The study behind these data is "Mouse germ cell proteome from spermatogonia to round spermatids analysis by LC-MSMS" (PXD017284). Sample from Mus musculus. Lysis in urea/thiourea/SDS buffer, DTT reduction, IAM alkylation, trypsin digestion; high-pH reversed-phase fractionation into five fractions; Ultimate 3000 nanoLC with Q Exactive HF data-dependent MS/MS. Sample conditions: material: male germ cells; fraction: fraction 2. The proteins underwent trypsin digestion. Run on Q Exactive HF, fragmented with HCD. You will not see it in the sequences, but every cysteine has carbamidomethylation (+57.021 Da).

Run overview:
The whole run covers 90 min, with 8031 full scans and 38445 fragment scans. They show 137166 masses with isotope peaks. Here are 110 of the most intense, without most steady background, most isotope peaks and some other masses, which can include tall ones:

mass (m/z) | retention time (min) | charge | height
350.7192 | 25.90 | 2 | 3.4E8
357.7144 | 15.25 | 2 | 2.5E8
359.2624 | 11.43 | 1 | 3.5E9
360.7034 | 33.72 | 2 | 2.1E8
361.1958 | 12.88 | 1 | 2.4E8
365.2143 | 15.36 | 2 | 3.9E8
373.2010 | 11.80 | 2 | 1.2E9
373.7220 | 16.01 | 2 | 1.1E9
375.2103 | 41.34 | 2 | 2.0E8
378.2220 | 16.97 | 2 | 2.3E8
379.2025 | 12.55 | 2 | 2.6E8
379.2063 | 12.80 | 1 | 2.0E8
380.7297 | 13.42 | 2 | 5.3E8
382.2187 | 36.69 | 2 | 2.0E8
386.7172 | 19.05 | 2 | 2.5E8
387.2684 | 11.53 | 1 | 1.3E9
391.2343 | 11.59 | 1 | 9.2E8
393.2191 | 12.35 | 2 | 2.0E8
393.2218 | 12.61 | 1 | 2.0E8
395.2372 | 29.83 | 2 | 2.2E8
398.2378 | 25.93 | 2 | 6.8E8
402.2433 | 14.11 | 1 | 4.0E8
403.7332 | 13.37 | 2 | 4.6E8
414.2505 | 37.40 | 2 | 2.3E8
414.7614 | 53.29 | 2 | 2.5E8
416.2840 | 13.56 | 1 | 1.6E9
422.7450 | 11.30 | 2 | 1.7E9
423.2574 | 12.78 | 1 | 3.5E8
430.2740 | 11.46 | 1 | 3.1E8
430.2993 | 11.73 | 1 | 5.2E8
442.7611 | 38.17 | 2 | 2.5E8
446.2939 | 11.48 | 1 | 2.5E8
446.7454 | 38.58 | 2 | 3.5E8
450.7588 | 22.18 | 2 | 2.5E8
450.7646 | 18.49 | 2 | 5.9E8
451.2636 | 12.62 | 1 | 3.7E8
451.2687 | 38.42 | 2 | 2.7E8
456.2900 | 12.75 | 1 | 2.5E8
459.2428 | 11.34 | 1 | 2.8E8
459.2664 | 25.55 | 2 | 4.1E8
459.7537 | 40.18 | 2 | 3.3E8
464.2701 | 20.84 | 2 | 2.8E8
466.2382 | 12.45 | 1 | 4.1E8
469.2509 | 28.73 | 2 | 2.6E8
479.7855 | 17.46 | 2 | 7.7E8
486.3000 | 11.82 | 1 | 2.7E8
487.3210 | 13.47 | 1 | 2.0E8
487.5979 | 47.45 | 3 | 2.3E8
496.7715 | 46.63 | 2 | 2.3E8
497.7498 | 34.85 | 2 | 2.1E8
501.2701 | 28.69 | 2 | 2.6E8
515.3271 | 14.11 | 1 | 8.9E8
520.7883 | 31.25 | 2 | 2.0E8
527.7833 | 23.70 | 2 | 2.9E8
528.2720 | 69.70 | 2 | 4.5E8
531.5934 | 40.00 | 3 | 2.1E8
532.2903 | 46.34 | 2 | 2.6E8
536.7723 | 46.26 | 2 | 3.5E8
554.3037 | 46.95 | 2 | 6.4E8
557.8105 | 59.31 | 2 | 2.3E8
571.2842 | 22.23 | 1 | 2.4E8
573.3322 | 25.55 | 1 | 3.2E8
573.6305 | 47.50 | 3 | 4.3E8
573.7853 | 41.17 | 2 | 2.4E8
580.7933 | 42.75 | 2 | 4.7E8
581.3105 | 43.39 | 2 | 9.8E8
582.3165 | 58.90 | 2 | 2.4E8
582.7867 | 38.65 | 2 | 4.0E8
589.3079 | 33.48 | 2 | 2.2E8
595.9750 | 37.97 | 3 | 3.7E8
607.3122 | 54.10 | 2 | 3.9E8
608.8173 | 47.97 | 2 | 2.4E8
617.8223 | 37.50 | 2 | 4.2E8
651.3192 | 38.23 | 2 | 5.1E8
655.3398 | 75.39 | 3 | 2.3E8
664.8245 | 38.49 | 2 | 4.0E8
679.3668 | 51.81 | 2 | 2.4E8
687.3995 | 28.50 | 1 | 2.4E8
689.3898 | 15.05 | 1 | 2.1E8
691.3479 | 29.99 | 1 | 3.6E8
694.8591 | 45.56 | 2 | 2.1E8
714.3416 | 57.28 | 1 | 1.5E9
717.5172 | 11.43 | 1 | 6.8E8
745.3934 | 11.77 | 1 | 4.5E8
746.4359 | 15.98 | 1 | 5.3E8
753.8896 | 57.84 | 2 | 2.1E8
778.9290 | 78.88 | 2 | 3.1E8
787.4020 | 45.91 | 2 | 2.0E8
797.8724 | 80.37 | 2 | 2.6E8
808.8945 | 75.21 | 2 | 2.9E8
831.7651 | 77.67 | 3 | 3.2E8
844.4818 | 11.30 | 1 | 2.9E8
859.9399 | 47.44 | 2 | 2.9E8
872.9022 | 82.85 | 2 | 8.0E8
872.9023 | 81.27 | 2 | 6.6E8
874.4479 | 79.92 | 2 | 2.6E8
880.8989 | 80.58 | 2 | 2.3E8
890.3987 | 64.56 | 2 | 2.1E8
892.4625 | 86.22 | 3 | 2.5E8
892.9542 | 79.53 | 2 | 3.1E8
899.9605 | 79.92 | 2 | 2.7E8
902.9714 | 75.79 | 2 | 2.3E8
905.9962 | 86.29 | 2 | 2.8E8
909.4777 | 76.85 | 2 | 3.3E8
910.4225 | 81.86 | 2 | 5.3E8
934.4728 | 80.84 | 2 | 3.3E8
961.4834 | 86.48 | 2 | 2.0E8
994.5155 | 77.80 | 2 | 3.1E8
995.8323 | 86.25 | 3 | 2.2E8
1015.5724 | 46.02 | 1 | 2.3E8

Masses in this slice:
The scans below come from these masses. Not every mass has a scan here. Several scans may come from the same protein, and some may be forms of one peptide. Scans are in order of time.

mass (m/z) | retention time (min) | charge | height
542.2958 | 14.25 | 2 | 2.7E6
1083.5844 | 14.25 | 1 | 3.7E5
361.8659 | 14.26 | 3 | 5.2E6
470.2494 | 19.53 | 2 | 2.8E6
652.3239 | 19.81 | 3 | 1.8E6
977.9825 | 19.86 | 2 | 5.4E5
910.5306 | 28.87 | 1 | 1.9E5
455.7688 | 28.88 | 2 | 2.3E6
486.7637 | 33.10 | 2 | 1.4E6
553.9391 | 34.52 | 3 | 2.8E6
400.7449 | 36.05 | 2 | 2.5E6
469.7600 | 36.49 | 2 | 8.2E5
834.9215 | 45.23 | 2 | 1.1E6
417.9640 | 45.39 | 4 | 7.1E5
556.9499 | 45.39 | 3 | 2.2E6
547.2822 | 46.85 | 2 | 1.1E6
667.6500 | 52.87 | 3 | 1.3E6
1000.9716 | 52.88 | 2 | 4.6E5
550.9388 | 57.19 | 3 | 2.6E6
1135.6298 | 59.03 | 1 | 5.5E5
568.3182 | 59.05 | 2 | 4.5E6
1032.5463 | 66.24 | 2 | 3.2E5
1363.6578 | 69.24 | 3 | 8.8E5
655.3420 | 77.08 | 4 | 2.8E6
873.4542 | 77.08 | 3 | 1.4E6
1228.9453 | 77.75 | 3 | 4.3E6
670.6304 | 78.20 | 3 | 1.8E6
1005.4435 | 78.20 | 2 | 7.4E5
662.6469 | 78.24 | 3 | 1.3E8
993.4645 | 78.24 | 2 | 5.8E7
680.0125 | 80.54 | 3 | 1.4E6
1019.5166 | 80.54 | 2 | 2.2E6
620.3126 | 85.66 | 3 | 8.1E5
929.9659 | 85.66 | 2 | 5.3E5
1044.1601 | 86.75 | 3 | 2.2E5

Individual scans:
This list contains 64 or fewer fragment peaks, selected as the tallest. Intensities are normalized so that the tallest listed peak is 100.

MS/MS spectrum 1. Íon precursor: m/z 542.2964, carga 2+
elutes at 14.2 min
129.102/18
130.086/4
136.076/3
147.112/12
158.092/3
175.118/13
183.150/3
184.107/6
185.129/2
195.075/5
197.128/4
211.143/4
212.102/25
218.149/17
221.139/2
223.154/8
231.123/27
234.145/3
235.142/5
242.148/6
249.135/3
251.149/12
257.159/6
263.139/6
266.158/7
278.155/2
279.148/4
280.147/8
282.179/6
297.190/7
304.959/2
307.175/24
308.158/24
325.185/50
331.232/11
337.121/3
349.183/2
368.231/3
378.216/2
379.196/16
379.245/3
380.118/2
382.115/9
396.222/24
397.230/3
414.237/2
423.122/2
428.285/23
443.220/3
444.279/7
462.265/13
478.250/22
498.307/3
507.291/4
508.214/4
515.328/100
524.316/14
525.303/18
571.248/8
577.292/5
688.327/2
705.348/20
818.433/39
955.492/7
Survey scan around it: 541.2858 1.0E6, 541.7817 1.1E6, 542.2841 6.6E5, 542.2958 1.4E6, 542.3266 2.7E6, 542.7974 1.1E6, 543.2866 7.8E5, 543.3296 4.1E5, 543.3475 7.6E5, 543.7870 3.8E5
Match: KHLQDLSSR
Conf.: 0.99
Marked peaks: 175.118 (y1), 349.183 (y3), 462.265 (y4), 577.292 (y5), 705.348 (y6), 818.433 (y7), 955.492 (y8), 478.250 (y8(2+)), 266.158 (b2), 379.245 (b3), 158.092 (y1-17), 280.147 (y5-18(2+)), 688.327 (y6-17), 249.135 (b2-17)

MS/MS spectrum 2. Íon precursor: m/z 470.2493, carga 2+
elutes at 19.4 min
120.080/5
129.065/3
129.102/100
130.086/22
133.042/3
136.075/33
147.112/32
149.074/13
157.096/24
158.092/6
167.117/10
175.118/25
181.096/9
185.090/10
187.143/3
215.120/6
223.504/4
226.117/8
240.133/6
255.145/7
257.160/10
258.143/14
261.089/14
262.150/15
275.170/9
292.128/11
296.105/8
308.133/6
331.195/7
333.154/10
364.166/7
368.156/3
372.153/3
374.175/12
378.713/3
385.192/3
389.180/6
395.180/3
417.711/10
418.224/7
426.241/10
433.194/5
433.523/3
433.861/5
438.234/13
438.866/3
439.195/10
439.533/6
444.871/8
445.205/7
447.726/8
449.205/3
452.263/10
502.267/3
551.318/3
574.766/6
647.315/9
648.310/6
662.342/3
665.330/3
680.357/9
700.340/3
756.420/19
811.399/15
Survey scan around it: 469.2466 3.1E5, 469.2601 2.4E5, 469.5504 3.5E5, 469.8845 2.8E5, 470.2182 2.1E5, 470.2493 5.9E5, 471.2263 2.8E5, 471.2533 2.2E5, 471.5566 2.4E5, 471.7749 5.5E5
Match: KMEIYQK
Conf.: 0.99
Marked peaks: 147.112 (y1), 275.170 (y2), 438.234 (y3), 551.318 (y4), 680.357 (y5), 811.399 (y6), 389.180 (b3), 502.267 (b4), 665.330 (b5), 129.102 (y1-18), 130.086 (y1-17), 257.160 (y2-18), 258.143 (y2-17), 662.342 (y5-18), 372.153 (b3-17), 647.315 (b5-18), 648.310 (b5-17), 374.175 (internal-MEI), 136.075 (Y immonium)

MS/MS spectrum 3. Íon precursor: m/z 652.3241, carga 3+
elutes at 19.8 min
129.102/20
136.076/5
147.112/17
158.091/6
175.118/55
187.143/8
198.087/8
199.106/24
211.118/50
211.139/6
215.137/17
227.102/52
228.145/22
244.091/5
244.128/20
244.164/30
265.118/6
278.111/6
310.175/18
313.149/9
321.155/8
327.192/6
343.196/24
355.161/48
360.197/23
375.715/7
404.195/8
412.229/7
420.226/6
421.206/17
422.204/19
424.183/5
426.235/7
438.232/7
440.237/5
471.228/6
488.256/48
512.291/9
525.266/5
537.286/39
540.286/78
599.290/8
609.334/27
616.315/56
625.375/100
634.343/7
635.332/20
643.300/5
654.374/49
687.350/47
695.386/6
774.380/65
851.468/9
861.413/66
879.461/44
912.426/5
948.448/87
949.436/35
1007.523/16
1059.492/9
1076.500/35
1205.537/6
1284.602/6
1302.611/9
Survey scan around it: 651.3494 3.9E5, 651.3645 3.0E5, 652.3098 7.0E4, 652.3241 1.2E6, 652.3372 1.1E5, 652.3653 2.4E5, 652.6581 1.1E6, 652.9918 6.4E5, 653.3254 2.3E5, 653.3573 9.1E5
Match: ARPSQLPEQSSSAQQNAR
Conf.: 0.99
Marked peaks: 175.118 (y1), 360.197 (y3), 488.256 (y4), 616.315 (y5), 687.350 (y6), 774.380 (y7), 861.413 (y8), 948.448 (y9), 1076.500 (y10), 1205.537 (y11), 1302.611 (y12), 228.145 (b2), 412.229 (b4), 540.286 (b5), 327.192 (b6(2+)), 375.715 (b7(2+)), 879.461 (b8), 440.237 (b8(2+)), 1007.523 (b9), 158.091 (y1-17), 471.228 (y4-17), 599.290 (y5-17), 422.204 (y8-18(2+)), 1284.602 (y12-18), 211.118 (b2-17), 512.291 (a5), 851.468 (a8), 199.106 (internal-PE-28), 227.102 (internal-PE), 313.149 (internal-PSQ), 355.161 (internal-PEQ), 426.235 (internal-PSQL)

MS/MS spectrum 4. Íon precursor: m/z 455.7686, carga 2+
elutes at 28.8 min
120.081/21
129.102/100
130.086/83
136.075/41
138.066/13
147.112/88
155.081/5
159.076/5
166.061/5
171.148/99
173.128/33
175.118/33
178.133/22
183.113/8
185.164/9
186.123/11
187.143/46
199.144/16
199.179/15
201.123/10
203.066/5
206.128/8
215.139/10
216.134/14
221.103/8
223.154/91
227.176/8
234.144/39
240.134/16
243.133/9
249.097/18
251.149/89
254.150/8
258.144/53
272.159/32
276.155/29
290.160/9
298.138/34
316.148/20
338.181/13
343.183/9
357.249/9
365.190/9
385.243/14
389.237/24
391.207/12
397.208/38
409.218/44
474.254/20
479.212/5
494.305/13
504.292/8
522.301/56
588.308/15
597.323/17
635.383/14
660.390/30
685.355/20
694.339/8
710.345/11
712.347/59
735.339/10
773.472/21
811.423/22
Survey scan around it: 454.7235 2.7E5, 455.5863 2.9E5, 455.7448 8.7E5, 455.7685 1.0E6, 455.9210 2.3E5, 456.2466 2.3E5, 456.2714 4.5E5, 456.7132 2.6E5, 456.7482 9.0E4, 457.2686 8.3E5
Match: HLSAILEK
Conf.: 0.99
Marked peaks: 147.112 (y1), 276.155 (y2), 389.237 (y3), 660.390 (y6), 773.472 (y7), 251.149 (b2), 338.181 (b3), 409.218 (b4), 522.301 (b5), 635.383 (b6), 129.102 (y1-18), 130.086 (y1-17), 258.144 (y2-18), 391.207 (b4-18), 504.292 (b5-18), 223.154 (a2), 494.305 (a5), 254.150 (internal-LSA-18), 272.159 (internal-LSA), 385.243 (internal-LSAI)

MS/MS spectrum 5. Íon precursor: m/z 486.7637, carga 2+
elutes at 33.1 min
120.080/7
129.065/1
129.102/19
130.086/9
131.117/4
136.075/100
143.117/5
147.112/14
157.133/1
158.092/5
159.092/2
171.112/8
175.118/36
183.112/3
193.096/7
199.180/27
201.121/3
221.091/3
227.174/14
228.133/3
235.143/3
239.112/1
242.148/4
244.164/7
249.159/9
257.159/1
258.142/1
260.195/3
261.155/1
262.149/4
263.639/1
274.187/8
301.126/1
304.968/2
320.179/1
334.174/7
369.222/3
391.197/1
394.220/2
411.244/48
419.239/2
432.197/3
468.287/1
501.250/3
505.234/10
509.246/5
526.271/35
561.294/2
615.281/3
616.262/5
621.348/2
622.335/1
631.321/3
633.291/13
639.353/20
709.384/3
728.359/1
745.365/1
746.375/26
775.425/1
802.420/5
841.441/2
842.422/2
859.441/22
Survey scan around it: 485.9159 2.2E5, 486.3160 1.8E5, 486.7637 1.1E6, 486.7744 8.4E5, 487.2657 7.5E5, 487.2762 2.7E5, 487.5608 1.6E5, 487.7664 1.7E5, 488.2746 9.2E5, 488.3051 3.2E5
Match: LGYLN(deam)HVR
Conf.: 0.99
Marked peaks: 175.118 (y1), 274.187 (y2), 411.244 (y3), 526.271 (y4), 263.639 (y4(2+)), 639.353 (y5), 320.179 (y5(2+)), 802.420 (y6), 859.441 (y7), 171.112 (b2), 334.174 (b3), 158.092 (y1-17), 257.159 (y2-17), 394.220 (y3-17), 509.246 (y4-17), 622.335 (y5-17), 391.197 (b7-17(2+)), 143.117 (a2), 193.096 (internal-GY-28), 221.091 (internal-GY), 136.075 (Y immonium)

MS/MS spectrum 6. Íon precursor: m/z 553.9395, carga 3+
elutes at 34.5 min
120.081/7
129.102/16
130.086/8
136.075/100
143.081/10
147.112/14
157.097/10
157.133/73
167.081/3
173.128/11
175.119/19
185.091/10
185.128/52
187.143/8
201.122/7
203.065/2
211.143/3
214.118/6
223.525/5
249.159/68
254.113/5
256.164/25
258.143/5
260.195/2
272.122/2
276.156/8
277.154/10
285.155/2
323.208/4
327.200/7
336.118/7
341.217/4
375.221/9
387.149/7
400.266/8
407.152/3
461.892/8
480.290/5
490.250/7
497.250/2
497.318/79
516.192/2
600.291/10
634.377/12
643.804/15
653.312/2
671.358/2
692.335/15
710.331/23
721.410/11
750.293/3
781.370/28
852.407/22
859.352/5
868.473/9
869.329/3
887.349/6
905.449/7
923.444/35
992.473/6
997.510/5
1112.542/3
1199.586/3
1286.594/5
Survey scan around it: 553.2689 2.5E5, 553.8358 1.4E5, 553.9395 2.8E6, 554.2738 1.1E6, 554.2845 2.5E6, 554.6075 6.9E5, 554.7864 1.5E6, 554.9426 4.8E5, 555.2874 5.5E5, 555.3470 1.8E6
Match: YLPSSDEFSHPPKR
Conf.: 0.99
Marked peaks: 175.119 (y1), 400.266 (y3), 497.318 (y4), 249.159 (y4(2+)), 634.377 (y5), 721.410 (y6), 868.473 (y7), 997.510 (y8), 1112.542 (y9), 1199.586 (y10), 600.291 (y10(2+)), 1286.594 (y11), 643.804 (y11(2+)), 692.335 (y12(2+)), 461.892 (y12(3+)), 277.154 (b2), 480.290 (y4-17), 490.250 (y8-18(2+)), 157.097 (internal-PS-28), 167.081 (internal-PS-18), 185.091 (internal-PS), 203.065 (internal-SD), 211.143 (internal-LP), 254.113 (internal-PSS-18), 272.122 (internal-PSS), 323.208 (internal-PPK), 387.149 (internal-PSSD), 516.192 (internal-PSSDE), 120.081 (F immonium), 136.075 (Y immonium)

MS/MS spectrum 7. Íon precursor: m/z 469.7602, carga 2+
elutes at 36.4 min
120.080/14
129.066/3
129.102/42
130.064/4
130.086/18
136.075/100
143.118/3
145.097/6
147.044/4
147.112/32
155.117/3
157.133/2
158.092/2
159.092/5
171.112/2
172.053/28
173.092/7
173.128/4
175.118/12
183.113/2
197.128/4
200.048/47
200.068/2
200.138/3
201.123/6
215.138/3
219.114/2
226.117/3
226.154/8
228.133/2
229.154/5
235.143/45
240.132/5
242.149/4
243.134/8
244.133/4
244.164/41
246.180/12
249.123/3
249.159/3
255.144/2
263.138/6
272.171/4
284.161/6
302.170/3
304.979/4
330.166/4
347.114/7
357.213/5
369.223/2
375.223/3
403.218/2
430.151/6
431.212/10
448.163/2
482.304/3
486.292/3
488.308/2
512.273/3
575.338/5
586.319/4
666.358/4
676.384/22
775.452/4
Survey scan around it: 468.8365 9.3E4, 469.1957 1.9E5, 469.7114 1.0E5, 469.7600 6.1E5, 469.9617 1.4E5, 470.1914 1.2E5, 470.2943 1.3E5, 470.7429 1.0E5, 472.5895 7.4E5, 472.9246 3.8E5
Match: YVTSLEVK
Conf.: 0.99
Marked peaks: 147.112 (y1), 246.180 (y2), 375.223 (y3), 488.308 (y4), 575.338 (y5), 676.384 (y6), 775.452 (y7), 263.138 (b2), 129.102 (y1-18), 130.086 (y1-17), 229.154 (y2-17), 357.213 (y3-18), 235.143 (a2), 173.128 (internal-VT-28), 183.113 (internal-VT-18), 201.123 (internal-VT), 215.138 (internal-LE-28), 243.134 (internal-LE), 284.161 (internal-TSL-18), 302.170 (internal-TSL), 330.166 (internal-SLE), 431.212 (internal-TSLE), 136.075 (Y immonium)

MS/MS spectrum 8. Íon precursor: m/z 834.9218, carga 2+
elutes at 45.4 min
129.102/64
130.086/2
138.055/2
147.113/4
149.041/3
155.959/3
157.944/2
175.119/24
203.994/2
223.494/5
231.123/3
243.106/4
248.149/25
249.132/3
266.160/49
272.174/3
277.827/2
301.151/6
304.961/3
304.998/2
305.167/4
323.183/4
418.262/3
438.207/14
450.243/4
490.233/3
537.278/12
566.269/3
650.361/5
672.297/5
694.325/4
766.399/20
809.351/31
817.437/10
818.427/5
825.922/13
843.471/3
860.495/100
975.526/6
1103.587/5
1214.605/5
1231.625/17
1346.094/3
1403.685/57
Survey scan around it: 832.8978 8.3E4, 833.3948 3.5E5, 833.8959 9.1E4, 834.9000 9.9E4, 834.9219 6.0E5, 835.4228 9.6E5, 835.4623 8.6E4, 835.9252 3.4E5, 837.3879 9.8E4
Match: HKGDQQDPLLSQFR
Conf.: 0.99
Marked peaks: 175.119 (y1), 450.243 (y3), 537.278 (y4), 650.361 (y5), 860.495 (y7), 975.526 (y8), 1103.587 (y9), 1231.625 (y10), 1403.685 (y12), 766.399 (y13(2+)), 266.160 (b2), 323.183 (b3), 438.207 (b4), 566.269 (b5), 694.325 (b6), 809.351 (b7), 843.471 (y7-17), 1214.605 (y10-17), 248.149 (b2-18), 249.132 (b2-17), 305.167 (b3-18), 825.922 (p-18(2+)), 301.151 (internal-KGD)

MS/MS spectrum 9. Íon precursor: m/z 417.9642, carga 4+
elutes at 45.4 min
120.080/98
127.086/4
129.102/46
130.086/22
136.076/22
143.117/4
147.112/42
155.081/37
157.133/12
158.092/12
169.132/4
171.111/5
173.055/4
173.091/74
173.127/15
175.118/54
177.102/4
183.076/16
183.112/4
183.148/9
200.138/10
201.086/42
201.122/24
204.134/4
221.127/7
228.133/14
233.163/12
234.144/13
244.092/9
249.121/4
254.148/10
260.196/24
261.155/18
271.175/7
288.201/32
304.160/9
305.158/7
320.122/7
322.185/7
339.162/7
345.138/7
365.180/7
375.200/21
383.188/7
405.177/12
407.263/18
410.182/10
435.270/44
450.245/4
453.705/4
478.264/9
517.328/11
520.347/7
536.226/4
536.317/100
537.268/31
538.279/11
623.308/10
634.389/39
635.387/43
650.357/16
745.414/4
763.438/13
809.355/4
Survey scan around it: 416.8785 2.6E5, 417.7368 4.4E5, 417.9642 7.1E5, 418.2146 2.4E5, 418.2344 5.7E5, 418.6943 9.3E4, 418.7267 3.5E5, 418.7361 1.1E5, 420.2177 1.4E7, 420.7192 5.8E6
Same neutral mass as scan 8, in a different charge state and at about the same time. Recurring here: that scan's b7, y1, y3, y4 and y5.
Match: HKGDQQDPLLSQFR
Conf.: 0.99
Marked peaks: 175.118 (y1), 322.185 (y2), 450.245 (y3), 537.268 (y4), 650.357 (y5), 763.438 (y6), 809.355 (b7), 405.177 (b7(2+)), 453.705 (b8(2+)), 158.092 (y1-17), 305.158 (y2-17), 120.080 (F immonium)

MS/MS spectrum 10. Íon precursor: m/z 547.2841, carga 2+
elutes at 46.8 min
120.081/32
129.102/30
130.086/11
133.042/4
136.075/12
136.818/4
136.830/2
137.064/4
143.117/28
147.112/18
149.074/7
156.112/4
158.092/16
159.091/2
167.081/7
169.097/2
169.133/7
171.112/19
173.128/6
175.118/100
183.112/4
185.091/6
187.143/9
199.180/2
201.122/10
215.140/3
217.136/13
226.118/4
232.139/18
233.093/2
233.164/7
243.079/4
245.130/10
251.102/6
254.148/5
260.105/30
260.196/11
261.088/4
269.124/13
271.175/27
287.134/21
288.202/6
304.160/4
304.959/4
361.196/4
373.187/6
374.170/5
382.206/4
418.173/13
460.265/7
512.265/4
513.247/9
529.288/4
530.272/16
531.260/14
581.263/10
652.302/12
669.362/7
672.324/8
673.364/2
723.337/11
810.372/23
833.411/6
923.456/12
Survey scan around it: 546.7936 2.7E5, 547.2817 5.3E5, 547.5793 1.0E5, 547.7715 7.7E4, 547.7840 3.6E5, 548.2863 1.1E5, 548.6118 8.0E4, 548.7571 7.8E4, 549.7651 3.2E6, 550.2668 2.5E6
Match: AVVTAATMSSR
Conf.: 0.98
Marked peaks: 175.118 (y1), 581.263 (y5), 652.302 (y6), 723.337 (y7), 923.456 (y9), 171.112 (b2), 158.092 (y1-17), 143.117 (a2)

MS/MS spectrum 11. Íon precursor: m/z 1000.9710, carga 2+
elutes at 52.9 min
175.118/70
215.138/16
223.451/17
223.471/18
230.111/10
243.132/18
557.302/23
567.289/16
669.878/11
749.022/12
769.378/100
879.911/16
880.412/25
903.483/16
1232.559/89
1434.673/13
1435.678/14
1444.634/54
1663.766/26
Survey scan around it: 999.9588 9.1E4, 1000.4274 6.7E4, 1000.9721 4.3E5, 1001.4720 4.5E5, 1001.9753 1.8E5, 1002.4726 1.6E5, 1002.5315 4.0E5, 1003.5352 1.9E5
Match: LEASRPDFFNQEYQTR
Conf.: 0.90
Marked peaks: 175.118 (y1), 567.289 (y4), 1232.559 (y9), 1444.634 (y11), 879.911 (y14(2+)), 243.132 (b2), 557.302 (b5), 769.378 (b7), 1434.673 (b12), 215.138 (a2), 230.111 (internal-QT), 880.412 (y14(2+) M+1), 1435.678 (b12 M+1)

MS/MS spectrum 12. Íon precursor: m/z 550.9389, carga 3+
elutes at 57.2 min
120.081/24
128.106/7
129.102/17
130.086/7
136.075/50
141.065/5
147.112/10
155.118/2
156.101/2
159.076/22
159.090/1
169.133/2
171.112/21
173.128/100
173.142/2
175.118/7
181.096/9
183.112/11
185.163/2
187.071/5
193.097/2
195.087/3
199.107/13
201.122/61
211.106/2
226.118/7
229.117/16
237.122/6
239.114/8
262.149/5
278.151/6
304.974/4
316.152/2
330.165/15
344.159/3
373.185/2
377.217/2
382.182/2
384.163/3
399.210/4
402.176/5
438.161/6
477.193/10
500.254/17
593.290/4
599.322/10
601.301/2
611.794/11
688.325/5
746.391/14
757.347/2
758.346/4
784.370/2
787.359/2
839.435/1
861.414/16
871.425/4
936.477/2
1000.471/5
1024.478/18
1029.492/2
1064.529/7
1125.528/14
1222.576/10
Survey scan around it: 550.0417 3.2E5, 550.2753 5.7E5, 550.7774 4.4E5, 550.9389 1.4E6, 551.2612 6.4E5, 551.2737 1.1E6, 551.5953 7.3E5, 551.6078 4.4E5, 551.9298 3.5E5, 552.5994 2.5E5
Match: TVEVPTYDFVTHSR
Conf.: 0.99
Marked peaks: 175.118 (y1), 262.149 (y2), 399.210 (y3), 500.254 (y4), 599.322 (y5), 746.391 (y6), 861.414 (y7), 1024.478 (y8), 1125.528 (y9), 1222.576 (y10), 611.794 (y10(2+)), 201.122 (b2), 330.165 (b3), 382.182 (y3-17), 183.112 (b2-18), 173.128 (a2), 171.112 (internal-PT-28), 181.096 (internal-PT-18), 199.107 (internal-PT), 211.106 (internal-VE-18), 229.117 (internal-VE), 239.114 (internal-TH), 477.193 (internal-PTYD), 120.081 (F immonium), 136.075 (Y immonium)

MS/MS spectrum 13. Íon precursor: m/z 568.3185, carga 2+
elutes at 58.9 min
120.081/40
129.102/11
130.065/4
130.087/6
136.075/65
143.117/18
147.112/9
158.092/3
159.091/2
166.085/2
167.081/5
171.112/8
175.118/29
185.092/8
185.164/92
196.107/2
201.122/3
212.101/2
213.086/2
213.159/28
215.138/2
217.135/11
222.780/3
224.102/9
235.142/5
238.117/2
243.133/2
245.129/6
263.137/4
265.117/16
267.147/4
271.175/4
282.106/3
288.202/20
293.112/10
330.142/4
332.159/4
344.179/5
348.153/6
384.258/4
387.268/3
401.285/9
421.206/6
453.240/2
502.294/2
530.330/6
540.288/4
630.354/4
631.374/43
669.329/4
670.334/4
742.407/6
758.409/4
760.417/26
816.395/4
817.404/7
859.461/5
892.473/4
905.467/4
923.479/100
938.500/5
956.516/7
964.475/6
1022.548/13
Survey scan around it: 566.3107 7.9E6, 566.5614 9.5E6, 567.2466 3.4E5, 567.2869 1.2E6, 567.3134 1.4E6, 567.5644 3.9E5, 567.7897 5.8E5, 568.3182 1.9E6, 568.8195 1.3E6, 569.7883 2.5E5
Match: LVYETELLR
Conf.: 0.99
Marked peaks: 175.118 (y1), 288.202 (y2), 401.285 (y3), 530.330 (y4), 631.374 (y5), 760.417 (y6), 923.479 (y7), 1022.548 (y8), 213.159 (b2), 158.092 (y1-17), 271.175 (y2-17), 384.258 (y3-17), 742.407 (y6-18), 905.467 (y7-18), 453.240 (y7-18(2+)), 185.164 (a2), 215.138 (internal-EL-28), 235.142 (internal-VY-28), 243.133 (internal-EL), 263.137 (internal-VY), 265.117 (internal-YE-28), 293.112 (internal-YE), 344.179 (internal-TEL), 136.075 (Y immonium)

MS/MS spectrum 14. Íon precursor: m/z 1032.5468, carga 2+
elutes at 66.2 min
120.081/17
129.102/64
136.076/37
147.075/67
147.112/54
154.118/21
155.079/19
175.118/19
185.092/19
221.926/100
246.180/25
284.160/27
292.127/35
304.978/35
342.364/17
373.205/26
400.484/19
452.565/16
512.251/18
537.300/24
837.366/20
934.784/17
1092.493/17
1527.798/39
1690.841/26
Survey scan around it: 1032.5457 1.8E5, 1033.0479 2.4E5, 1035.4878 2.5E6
Match: STLAAVTEERDQLLYQVK
Conf.: 0.90
Marked peaks: 147.112 (y1), 246.180 (y2), 537.300 (y4), 373.205 (b4), 1527.798 (b14), 1690.841 (b15), 129.102 (y1-18), 284.160 (b3-18), 136.076 (Y immonium)

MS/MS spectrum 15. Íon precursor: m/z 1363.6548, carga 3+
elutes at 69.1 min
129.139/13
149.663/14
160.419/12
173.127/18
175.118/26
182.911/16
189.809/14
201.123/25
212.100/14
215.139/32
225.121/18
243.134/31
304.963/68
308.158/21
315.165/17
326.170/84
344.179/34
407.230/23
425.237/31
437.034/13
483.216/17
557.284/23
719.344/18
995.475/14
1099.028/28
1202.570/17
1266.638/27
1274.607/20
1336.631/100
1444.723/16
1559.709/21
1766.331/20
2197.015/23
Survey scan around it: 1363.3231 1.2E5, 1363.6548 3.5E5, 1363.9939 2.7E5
Match: ELTVNPAAAGDVHPIMHHPPSQIDDLETQWGVGSSPQR selected as M+2
Conf.: 0.55
Marked peaks: 175.118 (y1), 1202.570 (y11), 1444.723 (y13), 1559.709 (y14), 2197.015 (y20), 1099.028 (y20(2+)), 243.134 (b2), 344.179 (b3), 557.284 (b5), 225.121 (b2-18), 326.170 (b3-18), 425.237 (b4-18), 215.139 (a2), 173.127 (internal-TV-28), 201.123 (internal-TV), 212.100 (internal-NP), 315.165 (internal-TVN), 483.216 (internal-PAAAGD)

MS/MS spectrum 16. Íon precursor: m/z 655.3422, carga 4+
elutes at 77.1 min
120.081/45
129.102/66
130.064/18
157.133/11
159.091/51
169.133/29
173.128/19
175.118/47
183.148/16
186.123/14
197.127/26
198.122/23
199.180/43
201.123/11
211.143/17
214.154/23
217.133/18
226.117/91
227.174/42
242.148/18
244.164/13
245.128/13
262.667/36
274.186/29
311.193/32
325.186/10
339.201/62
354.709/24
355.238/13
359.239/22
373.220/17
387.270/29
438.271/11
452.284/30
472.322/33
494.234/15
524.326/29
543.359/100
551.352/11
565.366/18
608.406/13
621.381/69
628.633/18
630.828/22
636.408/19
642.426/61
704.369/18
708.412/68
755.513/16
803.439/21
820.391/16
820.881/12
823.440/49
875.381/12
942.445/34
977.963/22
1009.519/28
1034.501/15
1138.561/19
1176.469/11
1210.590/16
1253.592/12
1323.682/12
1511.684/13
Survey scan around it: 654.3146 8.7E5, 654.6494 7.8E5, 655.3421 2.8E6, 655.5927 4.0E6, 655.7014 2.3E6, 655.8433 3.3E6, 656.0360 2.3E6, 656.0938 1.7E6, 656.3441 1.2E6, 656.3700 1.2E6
Match: VPQLLIAPFKEEDEWDSPHIVR
Conf.: 0.99
Marked peaks: 175.118 (y1), 274.186 (y2), 387.270 (y3), 524.326 (y4), 262.667 (y4(2+)), 621.381 (y5), 311.193 (y5(2+)), 708.412 (y6), 354.709 (y6(2+)), 823.440 (y7), 1009.519 (y8), 1138.561 (y9), 1253.592 (y10), 1511.684 (y12), 820.391 (y13(2+)), 942.445 (y15(2+)), 628.633 (y15(3+)), 977.963 (y16(2+)), 1034.501 (y17(2+)), 197.127 (b2), 325.186 (b3), 438.271 (b4), 551.352 (b5), 169.133 (a2), 198.122 (internal-PQ-28), 199.180 (internal-LL-28), 214.154 (internal-QL-28), 217.133 (internal-PF-28), 226.117 (internal-PQ), 227.174 (internal-LL), 242.148 (internal-QL), 245.128 (internal-PF), 339.201 (internal-PQL), 373.220 (internal-PFK), 452.284 (internal-PQLL), 565.366 (internal-PQLLI), 636.408 (internal-PQLLIA), 120.081 (F immonium), 159.091 (W immonium)

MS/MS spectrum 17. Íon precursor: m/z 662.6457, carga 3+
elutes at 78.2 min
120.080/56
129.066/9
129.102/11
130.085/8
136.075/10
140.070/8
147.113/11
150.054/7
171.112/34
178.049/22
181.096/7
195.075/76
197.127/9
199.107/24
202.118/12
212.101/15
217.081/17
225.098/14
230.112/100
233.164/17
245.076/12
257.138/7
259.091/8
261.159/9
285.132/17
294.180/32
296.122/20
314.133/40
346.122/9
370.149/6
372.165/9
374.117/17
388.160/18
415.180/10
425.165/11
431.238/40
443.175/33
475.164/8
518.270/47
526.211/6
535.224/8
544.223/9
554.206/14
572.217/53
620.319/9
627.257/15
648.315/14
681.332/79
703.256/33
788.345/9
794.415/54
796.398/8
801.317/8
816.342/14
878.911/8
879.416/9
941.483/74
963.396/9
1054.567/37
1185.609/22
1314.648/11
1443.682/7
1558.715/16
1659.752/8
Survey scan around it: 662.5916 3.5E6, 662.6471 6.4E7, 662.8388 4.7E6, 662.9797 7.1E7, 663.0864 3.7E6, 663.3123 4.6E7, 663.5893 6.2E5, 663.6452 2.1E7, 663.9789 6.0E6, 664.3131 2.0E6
Match: TQPTDEEMLFIYSHFK
Conf.: 0.99
Marked peaks: 147.113 (y1), 294.180 (y2), 431.238 (y3), 518.270 (y4), 681.332 (y5), 794.415 (y6), 941.483 (y7), 1054.567 (y8), 1185.609 (y9), 1314.648 (y10), 1443.682 (y11), 1558.715 (y12), 1659.752 (y13), 878.911 (y14(2+)), 230.112 (b2), 801.317 (b7), 129.102 (y1-18), 130.085 (y1-17), 212.101 (b2-18), 526.211 (b5-17), 202.118 (a2), 171.112 (internal-PT-28), 181.096 (internal-PT-18), 199.107 (internal-PT), 217.081 (internal-TD), 225.098 (internal-SH), 233.164 (internal-LF-28), 245.076 (internal-DE), 257.138 (internal-HF-28), 259.091 (internal-EE), 261.159 (internal-LF), 285.132 (internal-HF), 296.122 (internal-PTD-18), 314.133 (internal-PTD), 346.122 (internal-TDE), 370.149 (internal-YSH-18), 372.165 (internal-SHF), 374.117 (internal-DEE), 388.160 (internal-YSH), 443.175 (internal-PTDE), 475.164 (internal-TDEE), 535.224 (internal-YSHF), 572.217 (internal-PTDEE), 703.256 (internal-PTDEEM), 120.080 (F immonium), 136.075 (Y immonium), 879.416 (y14(2+) M+1)

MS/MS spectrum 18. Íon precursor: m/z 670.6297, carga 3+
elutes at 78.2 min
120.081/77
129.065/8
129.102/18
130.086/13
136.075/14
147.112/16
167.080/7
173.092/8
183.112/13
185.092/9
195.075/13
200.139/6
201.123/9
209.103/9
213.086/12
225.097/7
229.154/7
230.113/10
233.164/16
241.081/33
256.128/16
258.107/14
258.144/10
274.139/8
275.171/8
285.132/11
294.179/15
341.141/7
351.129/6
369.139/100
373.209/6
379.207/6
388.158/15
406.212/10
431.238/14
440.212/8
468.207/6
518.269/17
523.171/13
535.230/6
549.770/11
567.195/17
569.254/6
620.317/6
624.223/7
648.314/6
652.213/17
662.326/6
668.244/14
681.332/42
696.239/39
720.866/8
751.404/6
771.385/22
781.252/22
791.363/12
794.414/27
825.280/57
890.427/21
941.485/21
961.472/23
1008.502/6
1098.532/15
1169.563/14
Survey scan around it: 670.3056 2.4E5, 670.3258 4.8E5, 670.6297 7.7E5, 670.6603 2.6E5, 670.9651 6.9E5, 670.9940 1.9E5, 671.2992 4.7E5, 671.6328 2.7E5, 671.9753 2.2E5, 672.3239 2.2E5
Relative to scan 17, this peptide measures about 23.95 Da heavier. Recurring here: scan 17's b2, y1, y2, y3, y4, y5, y6 and y7. Shifted by that mass: scan 17's b7 to 825.280.
Match: TQPTDEEMLFIYSHFK, carrying an aluminium ion in place of three protons (+23.958 Da) at an undetermined site
Conf.: 0.90
Marked peaks: 147.112 (y1), 294.179 (y2), 431.238 (y3), 518.269 (y4), 681.332 (y5), 794.414 (y6), 941.485 (y7), 230.113 (b2), 567.195 (b5), 696.239 (b6), 825.280 (b7), 129.102 (y1-18), 130.086 (y1-17), 213.086 (b2-17), 668.244 (a6), 388.158 (internal-YSH), 535.230 (internal-YSHF), 120.081 (F immonium), 136.075 (Y immonium)

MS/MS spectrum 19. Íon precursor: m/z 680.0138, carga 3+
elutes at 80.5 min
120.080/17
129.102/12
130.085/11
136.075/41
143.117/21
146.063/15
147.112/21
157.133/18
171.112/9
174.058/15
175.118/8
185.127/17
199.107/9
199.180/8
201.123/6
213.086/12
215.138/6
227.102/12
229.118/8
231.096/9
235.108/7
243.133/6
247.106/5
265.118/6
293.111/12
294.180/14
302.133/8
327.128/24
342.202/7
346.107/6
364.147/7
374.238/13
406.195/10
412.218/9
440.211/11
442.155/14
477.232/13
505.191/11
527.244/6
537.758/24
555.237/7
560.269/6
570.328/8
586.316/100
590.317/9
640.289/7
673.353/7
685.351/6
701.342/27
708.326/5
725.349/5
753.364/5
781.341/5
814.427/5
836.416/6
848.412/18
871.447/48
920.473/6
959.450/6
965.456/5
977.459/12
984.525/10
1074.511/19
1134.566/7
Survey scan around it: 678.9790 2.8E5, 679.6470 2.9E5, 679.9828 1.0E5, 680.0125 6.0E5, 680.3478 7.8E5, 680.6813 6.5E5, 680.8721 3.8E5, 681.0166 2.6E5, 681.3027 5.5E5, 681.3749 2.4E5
Match: LAYELYTEALGIDPN(deam)NIK
Conf.: 0.95
Marked peaks: 147.112 (y1), 374.238 (y3), 586.316 (y5), 701.342 (y6), 814.427 (y7), 871.447 (y8), 984.525 (y9), 185.127 (b2), 477.232 (b4), 590.317 (b5), 129.102 (y1-18), 130.085 (y1-17), 836.416 (b7-18), 965.456 (b8-18), 157.133 (a2), 143.117 (internal-LG-28), 171.112 (internal-LG), 201.123 (internal-ID-28), 213.086 (internal-DP), 215.138 (internal-EL-28), 229.118 (internal-ID), 231.096 (internal-TE), 235.108 (internal-AY), 243.133 (internal-EL), 247.106 (internal-YT-18), 265.118 (internal-YT), 293.111 (internal-YE), 302.133 (internal-TEA), 327.128 (internal-PN(deam)N), 364.147 (internal-AYE), 406.195 (internal-YEL), 440.211 (internal-PN(deam)NI), 442.155 (internal-DPN(deam)N), 136.075 (Y immonium)

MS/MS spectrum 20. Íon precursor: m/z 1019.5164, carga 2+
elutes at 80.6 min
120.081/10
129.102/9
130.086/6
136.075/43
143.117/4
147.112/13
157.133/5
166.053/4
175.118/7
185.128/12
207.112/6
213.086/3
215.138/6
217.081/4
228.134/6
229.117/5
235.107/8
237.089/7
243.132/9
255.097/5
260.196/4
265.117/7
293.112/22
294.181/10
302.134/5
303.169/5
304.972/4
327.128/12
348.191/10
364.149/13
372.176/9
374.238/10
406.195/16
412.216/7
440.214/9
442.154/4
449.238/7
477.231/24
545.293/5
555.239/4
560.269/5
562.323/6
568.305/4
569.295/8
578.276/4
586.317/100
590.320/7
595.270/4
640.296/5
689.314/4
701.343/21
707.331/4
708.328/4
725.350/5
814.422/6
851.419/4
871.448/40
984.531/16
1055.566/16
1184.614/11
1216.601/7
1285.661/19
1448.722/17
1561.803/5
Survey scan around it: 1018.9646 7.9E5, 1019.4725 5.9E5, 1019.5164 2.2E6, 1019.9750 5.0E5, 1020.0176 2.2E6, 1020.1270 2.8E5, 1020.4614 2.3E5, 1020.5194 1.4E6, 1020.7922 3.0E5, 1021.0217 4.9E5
Same neutral mass as scan 19, in a different charge state and at about the same time. Shared peaks include that scan's b5, y1, y3, y5, y6, y7, y8 and y9.
Match: LAYELYTEALGIDPN(deam)NIK
Conf.: 0.90
Could also be: LAYELYTEALGIDPNN(deam)IK (confidence 0.05)
Same sequence; the site is what is uncertain.
Marked peaks for the leading candidate: 147.112 (y1), 260.196 (y2), 374.238 (y3), 586.317 (y5), 701.343 (y6), 814.422 (y7), 871.448 (y8), 984.531 (y9), 1055.566 (y10), 1184.614 (y11), 1285.661 (y12), 1448.722 (y13), 1561.803 (y14), 185.128 (b2), 348.191 (b3), 477.231 (b4), 590.320 (b5), 129.102 (y1-18), 130.086 (y1-17), 569.295 (y5-17), 157.133 (a2), 449.238 (a4), 562.323 (a5), 207.112 (internal-AY-28), 213.086 (internal-DP), 215.138 (internal-EL-28), 228.134 (internal-NI), 229.117 (internal-ID), 235.107 (internal-AY), 243.132 (internal-EL), 265.117 (internal-YT), 293.112 (internal-YE), 302.134 (internal-TEA), 327.128 (internal-PN(deam)N), 364.149 (internal-AYE), 406.195 (internal-YEL), 440.214 (internal-PN(deam)NI), 442.154 (internal-DPN(deam)N), 136.075 (Y immonium)

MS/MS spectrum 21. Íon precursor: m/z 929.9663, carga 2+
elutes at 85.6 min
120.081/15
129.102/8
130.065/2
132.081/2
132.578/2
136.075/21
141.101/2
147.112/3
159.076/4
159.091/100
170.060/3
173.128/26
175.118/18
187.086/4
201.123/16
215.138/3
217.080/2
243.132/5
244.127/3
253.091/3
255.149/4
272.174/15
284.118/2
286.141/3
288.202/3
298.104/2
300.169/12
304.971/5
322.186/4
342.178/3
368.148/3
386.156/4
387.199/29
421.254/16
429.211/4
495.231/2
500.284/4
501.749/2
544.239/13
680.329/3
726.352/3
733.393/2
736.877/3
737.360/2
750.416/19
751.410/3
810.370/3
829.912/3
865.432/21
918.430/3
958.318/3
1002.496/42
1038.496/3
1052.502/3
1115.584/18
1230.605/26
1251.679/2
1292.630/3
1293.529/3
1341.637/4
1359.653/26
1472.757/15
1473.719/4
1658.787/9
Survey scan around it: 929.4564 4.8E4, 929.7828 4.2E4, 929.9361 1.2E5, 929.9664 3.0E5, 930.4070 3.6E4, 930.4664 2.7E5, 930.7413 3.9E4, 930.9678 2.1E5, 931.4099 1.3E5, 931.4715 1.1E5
Match: SIWLEDIHDLTDVFR
Conf.: 0.99
Marked peaks: 175.118 (y1), 322.186 (y2), 421.254 (y3), 750.416 (y6), 865.432 (y7), 1002.496 (y8), 501.749 (y8(2+)), 1115.584 (y9), 1230.605 (y10), 1359.653 (y11), 680.329 (y11(2+)), 1472.757 (y12), 736.877 (y12(2+)), 1658.787 (y13), 829.912 (y13(2+)), 201.123 (b2), 387.199 (b3), 500.284 (b4), 733.393 (y6-17), 1341.637 (y11-18), 726.352 (b6-18), 173.128 (a2), 215.138 (internal-LT), 217.080 (internal-TD), 243.132 (internal-LE), 253.091 (internal-HD), 272.174 (internal-IW-28), 300.169 (internal-IW), 429.211 (internal-WLE), 544.239 (internal-WLED), 120.081 (F immonium), 159.091 (W immonium)

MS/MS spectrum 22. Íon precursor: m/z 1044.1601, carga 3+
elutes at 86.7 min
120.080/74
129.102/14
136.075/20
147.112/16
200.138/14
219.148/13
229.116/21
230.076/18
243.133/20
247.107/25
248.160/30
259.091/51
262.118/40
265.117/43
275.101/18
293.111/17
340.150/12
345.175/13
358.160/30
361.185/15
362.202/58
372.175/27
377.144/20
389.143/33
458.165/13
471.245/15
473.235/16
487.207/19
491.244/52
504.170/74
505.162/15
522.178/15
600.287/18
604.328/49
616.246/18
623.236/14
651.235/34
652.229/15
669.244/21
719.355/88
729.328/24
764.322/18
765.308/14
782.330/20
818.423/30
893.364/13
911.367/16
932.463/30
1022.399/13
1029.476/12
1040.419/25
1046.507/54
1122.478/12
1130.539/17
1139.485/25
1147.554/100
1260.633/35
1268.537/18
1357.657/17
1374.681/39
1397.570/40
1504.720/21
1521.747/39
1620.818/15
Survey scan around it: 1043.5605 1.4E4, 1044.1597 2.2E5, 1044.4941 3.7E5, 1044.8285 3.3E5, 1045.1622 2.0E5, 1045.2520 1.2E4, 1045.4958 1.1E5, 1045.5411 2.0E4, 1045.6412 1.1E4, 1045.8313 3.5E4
Match: EYNDFLEEVEEIVFNLTNNVDLENTK
Conf.: 0.99
Marked peaks: 147.112 (y1), 248.160 (y2), 362.202 (y3), 491.244 (y4), 604.328 (y5), 719.355 (y6), 818.423 (y7), 932.463 (y8), 1046.507 (y9), 1147.554 (y10), 1260.633 (y11), 1374.681 (y12), 1521.747 (y13), 1620.818 (y14), 293.111 (b2), 522.178 (b4), 669.244 (b5), 782.330 (b6), 911.367 (b7), 1040.419 (b8), 1139.485 (b9), 1268.537 (b10), 1397.570 (b11), 129.102 (y1-18), 345.175 (y3-17), 473.235 (y4-18), 1029.476 (y9-17), 1357.657 (y12-17), 1504.720 (y13-17), 275.101 (b2-18), 389.143 (b3-18), 504.170 (b4-18), 651.235 (b5-18), 764.322 (b6-18), 765.308 (b6-17), 893.364 (b7-18), 1022.399 (b8-18), 265.117 (a2), 229.116 (internal-EV), 230.076 (internal-ND), 243.133 (internal-LE), 259.091 (internal-EE), 262.118 (internal-FN), 340.150 (internal-EEV-18), 358.160 (internal-EEV), 361.185 (internal-VFN), 372.175 (internal-LEE), 377.144 (internal-NDF), 471.245 (internal-LEEV), 120.080 (F immonium), 136.075 (Y immonium)

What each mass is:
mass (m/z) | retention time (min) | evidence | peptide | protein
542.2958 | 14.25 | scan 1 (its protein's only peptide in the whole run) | KHLQDLSSR | Lrpap1 (rests on one peptide)
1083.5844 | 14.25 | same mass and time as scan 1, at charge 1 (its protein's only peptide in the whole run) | KHLQDLSSR | Lrpap1 (rests on one peptide)
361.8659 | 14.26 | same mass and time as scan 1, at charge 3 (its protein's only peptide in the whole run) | KHLQDLSSR | Lrpap1 (rests on one peptide)
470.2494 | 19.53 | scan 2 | KMEIYQK | Mnat1
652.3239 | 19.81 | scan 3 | ARPSQLPEQSSSAQQNAR | a variant or close relative of Kif2a
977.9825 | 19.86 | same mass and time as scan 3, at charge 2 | ARPSQLPEQSSSAQQNAR | a variant or close relative of Kif2a
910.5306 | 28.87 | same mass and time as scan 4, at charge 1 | HLSAILEK | Golgb1
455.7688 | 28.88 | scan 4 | HLSAILEK | Golgb1
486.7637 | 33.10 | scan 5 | LGYLN(deam)HVR | Mnat1
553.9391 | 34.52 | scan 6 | YLPSSDEFSHPPKR | Gemin4
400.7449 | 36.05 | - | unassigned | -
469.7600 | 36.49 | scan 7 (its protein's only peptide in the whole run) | YVTSLEVK | Tspyl1 (rests on one peptide)
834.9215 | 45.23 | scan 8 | HKGDQQDPLLSQFR | Gemin4
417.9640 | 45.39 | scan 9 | HKGDQQDPLLSQFR | Gemin4
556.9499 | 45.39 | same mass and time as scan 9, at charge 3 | HKGDQQDPLLSQFR | Gemin4
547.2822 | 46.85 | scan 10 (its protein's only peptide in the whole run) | AVVTAATMSSR | Grm7 (rests on one peptide)
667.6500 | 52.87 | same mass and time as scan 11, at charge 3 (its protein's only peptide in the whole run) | LEASRPDFFNQEYQTR | Ciao3 (rests on one peptide)
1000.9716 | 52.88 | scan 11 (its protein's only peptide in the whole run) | LEASRPDFFNQEYQTR | Ciao3 (rests on one peptide)
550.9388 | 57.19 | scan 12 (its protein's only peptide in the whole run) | TVEVPTYDFVTHSR | Uck1 (rests on one peptide)
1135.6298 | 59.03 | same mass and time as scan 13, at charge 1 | LVYETELLR | Golgb1
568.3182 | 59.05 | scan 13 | LVYETELLR | Golgb1
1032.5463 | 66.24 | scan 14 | STLAAVTEERDQLLYQVK | Golgb1
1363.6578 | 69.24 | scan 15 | ELTVNPAAAGDVHPIMHHPPSQIDDLETQWGVGSSPQR selected as M+2 (uncertain) | Kif2a, if the peptide is right
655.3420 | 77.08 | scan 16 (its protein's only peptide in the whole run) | VPQLLIAPFKEEDEWDSPHIVR | P4ha2 (rests on one peptide)
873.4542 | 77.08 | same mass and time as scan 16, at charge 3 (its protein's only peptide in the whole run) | VPQLLIAPFKEEDEWDSPHIVR | P4ha2 (rests on one peptide)
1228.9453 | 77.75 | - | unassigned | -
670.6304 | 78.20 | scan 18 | TQPTDEEMLFIYSHFK with an aluminium ion in place of three protons (+23.958 Da) (unlocalised) | Dbi
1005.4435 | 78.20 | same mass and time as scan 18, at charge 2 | TQPTDEEMLFIYSHFK and an aluminium ion in place of three protons (+23.958 Da), position not fixed by the fragments | Dbi
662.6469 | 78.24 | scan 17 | TQPTDEEMLFIYSHFK | Dbi
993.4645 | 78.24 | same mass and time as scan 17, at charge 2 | TQPTDEEMLFIYSHFK | Dbi
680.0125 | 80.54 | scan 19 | LAYELYTEALGIDPN(deam)NIK | Dnajc7
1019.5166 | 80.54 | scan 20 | LAYELYTEALGIDPN(deam)NIK (site uncertain) | Dnajc7
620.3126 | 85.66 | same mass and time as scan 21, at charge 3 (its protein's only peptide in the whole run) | SIWLEDIHDLTDVFR | Nrde2 (rests on one peptide)
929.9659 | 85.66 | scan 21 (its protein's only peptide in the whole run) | SIWLEDIHDLTDVFR | Nrde2 (rests on one peptide)
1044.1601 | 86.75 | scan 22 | EYNDFLEEVEEIVFNLTNNVDLENTK | Mnat1

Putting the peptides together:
- Scans 2, 5 and 22: 3 peptides of CDK-activating kinase assembly factor MAT1 (Mnat1, P51949). These scans cover residues 94-119, 121-127 and 269-276 of its 309 residues.
- Scans 4, 13 and 14: 3 peptides of Golgb1 protein (Golgb1, B2RWW2). These scans cover residues 738-755, 2475-2482 and 3002-3010 of its 3238 residues.
- Scans 6, 8 and 9: 2 peptides of Gem (Nuclear organelle) associated protein 4 (Gemin4, Q6P6L6). These scans cover residues 170-183 and 189-202 of its 1058 residues.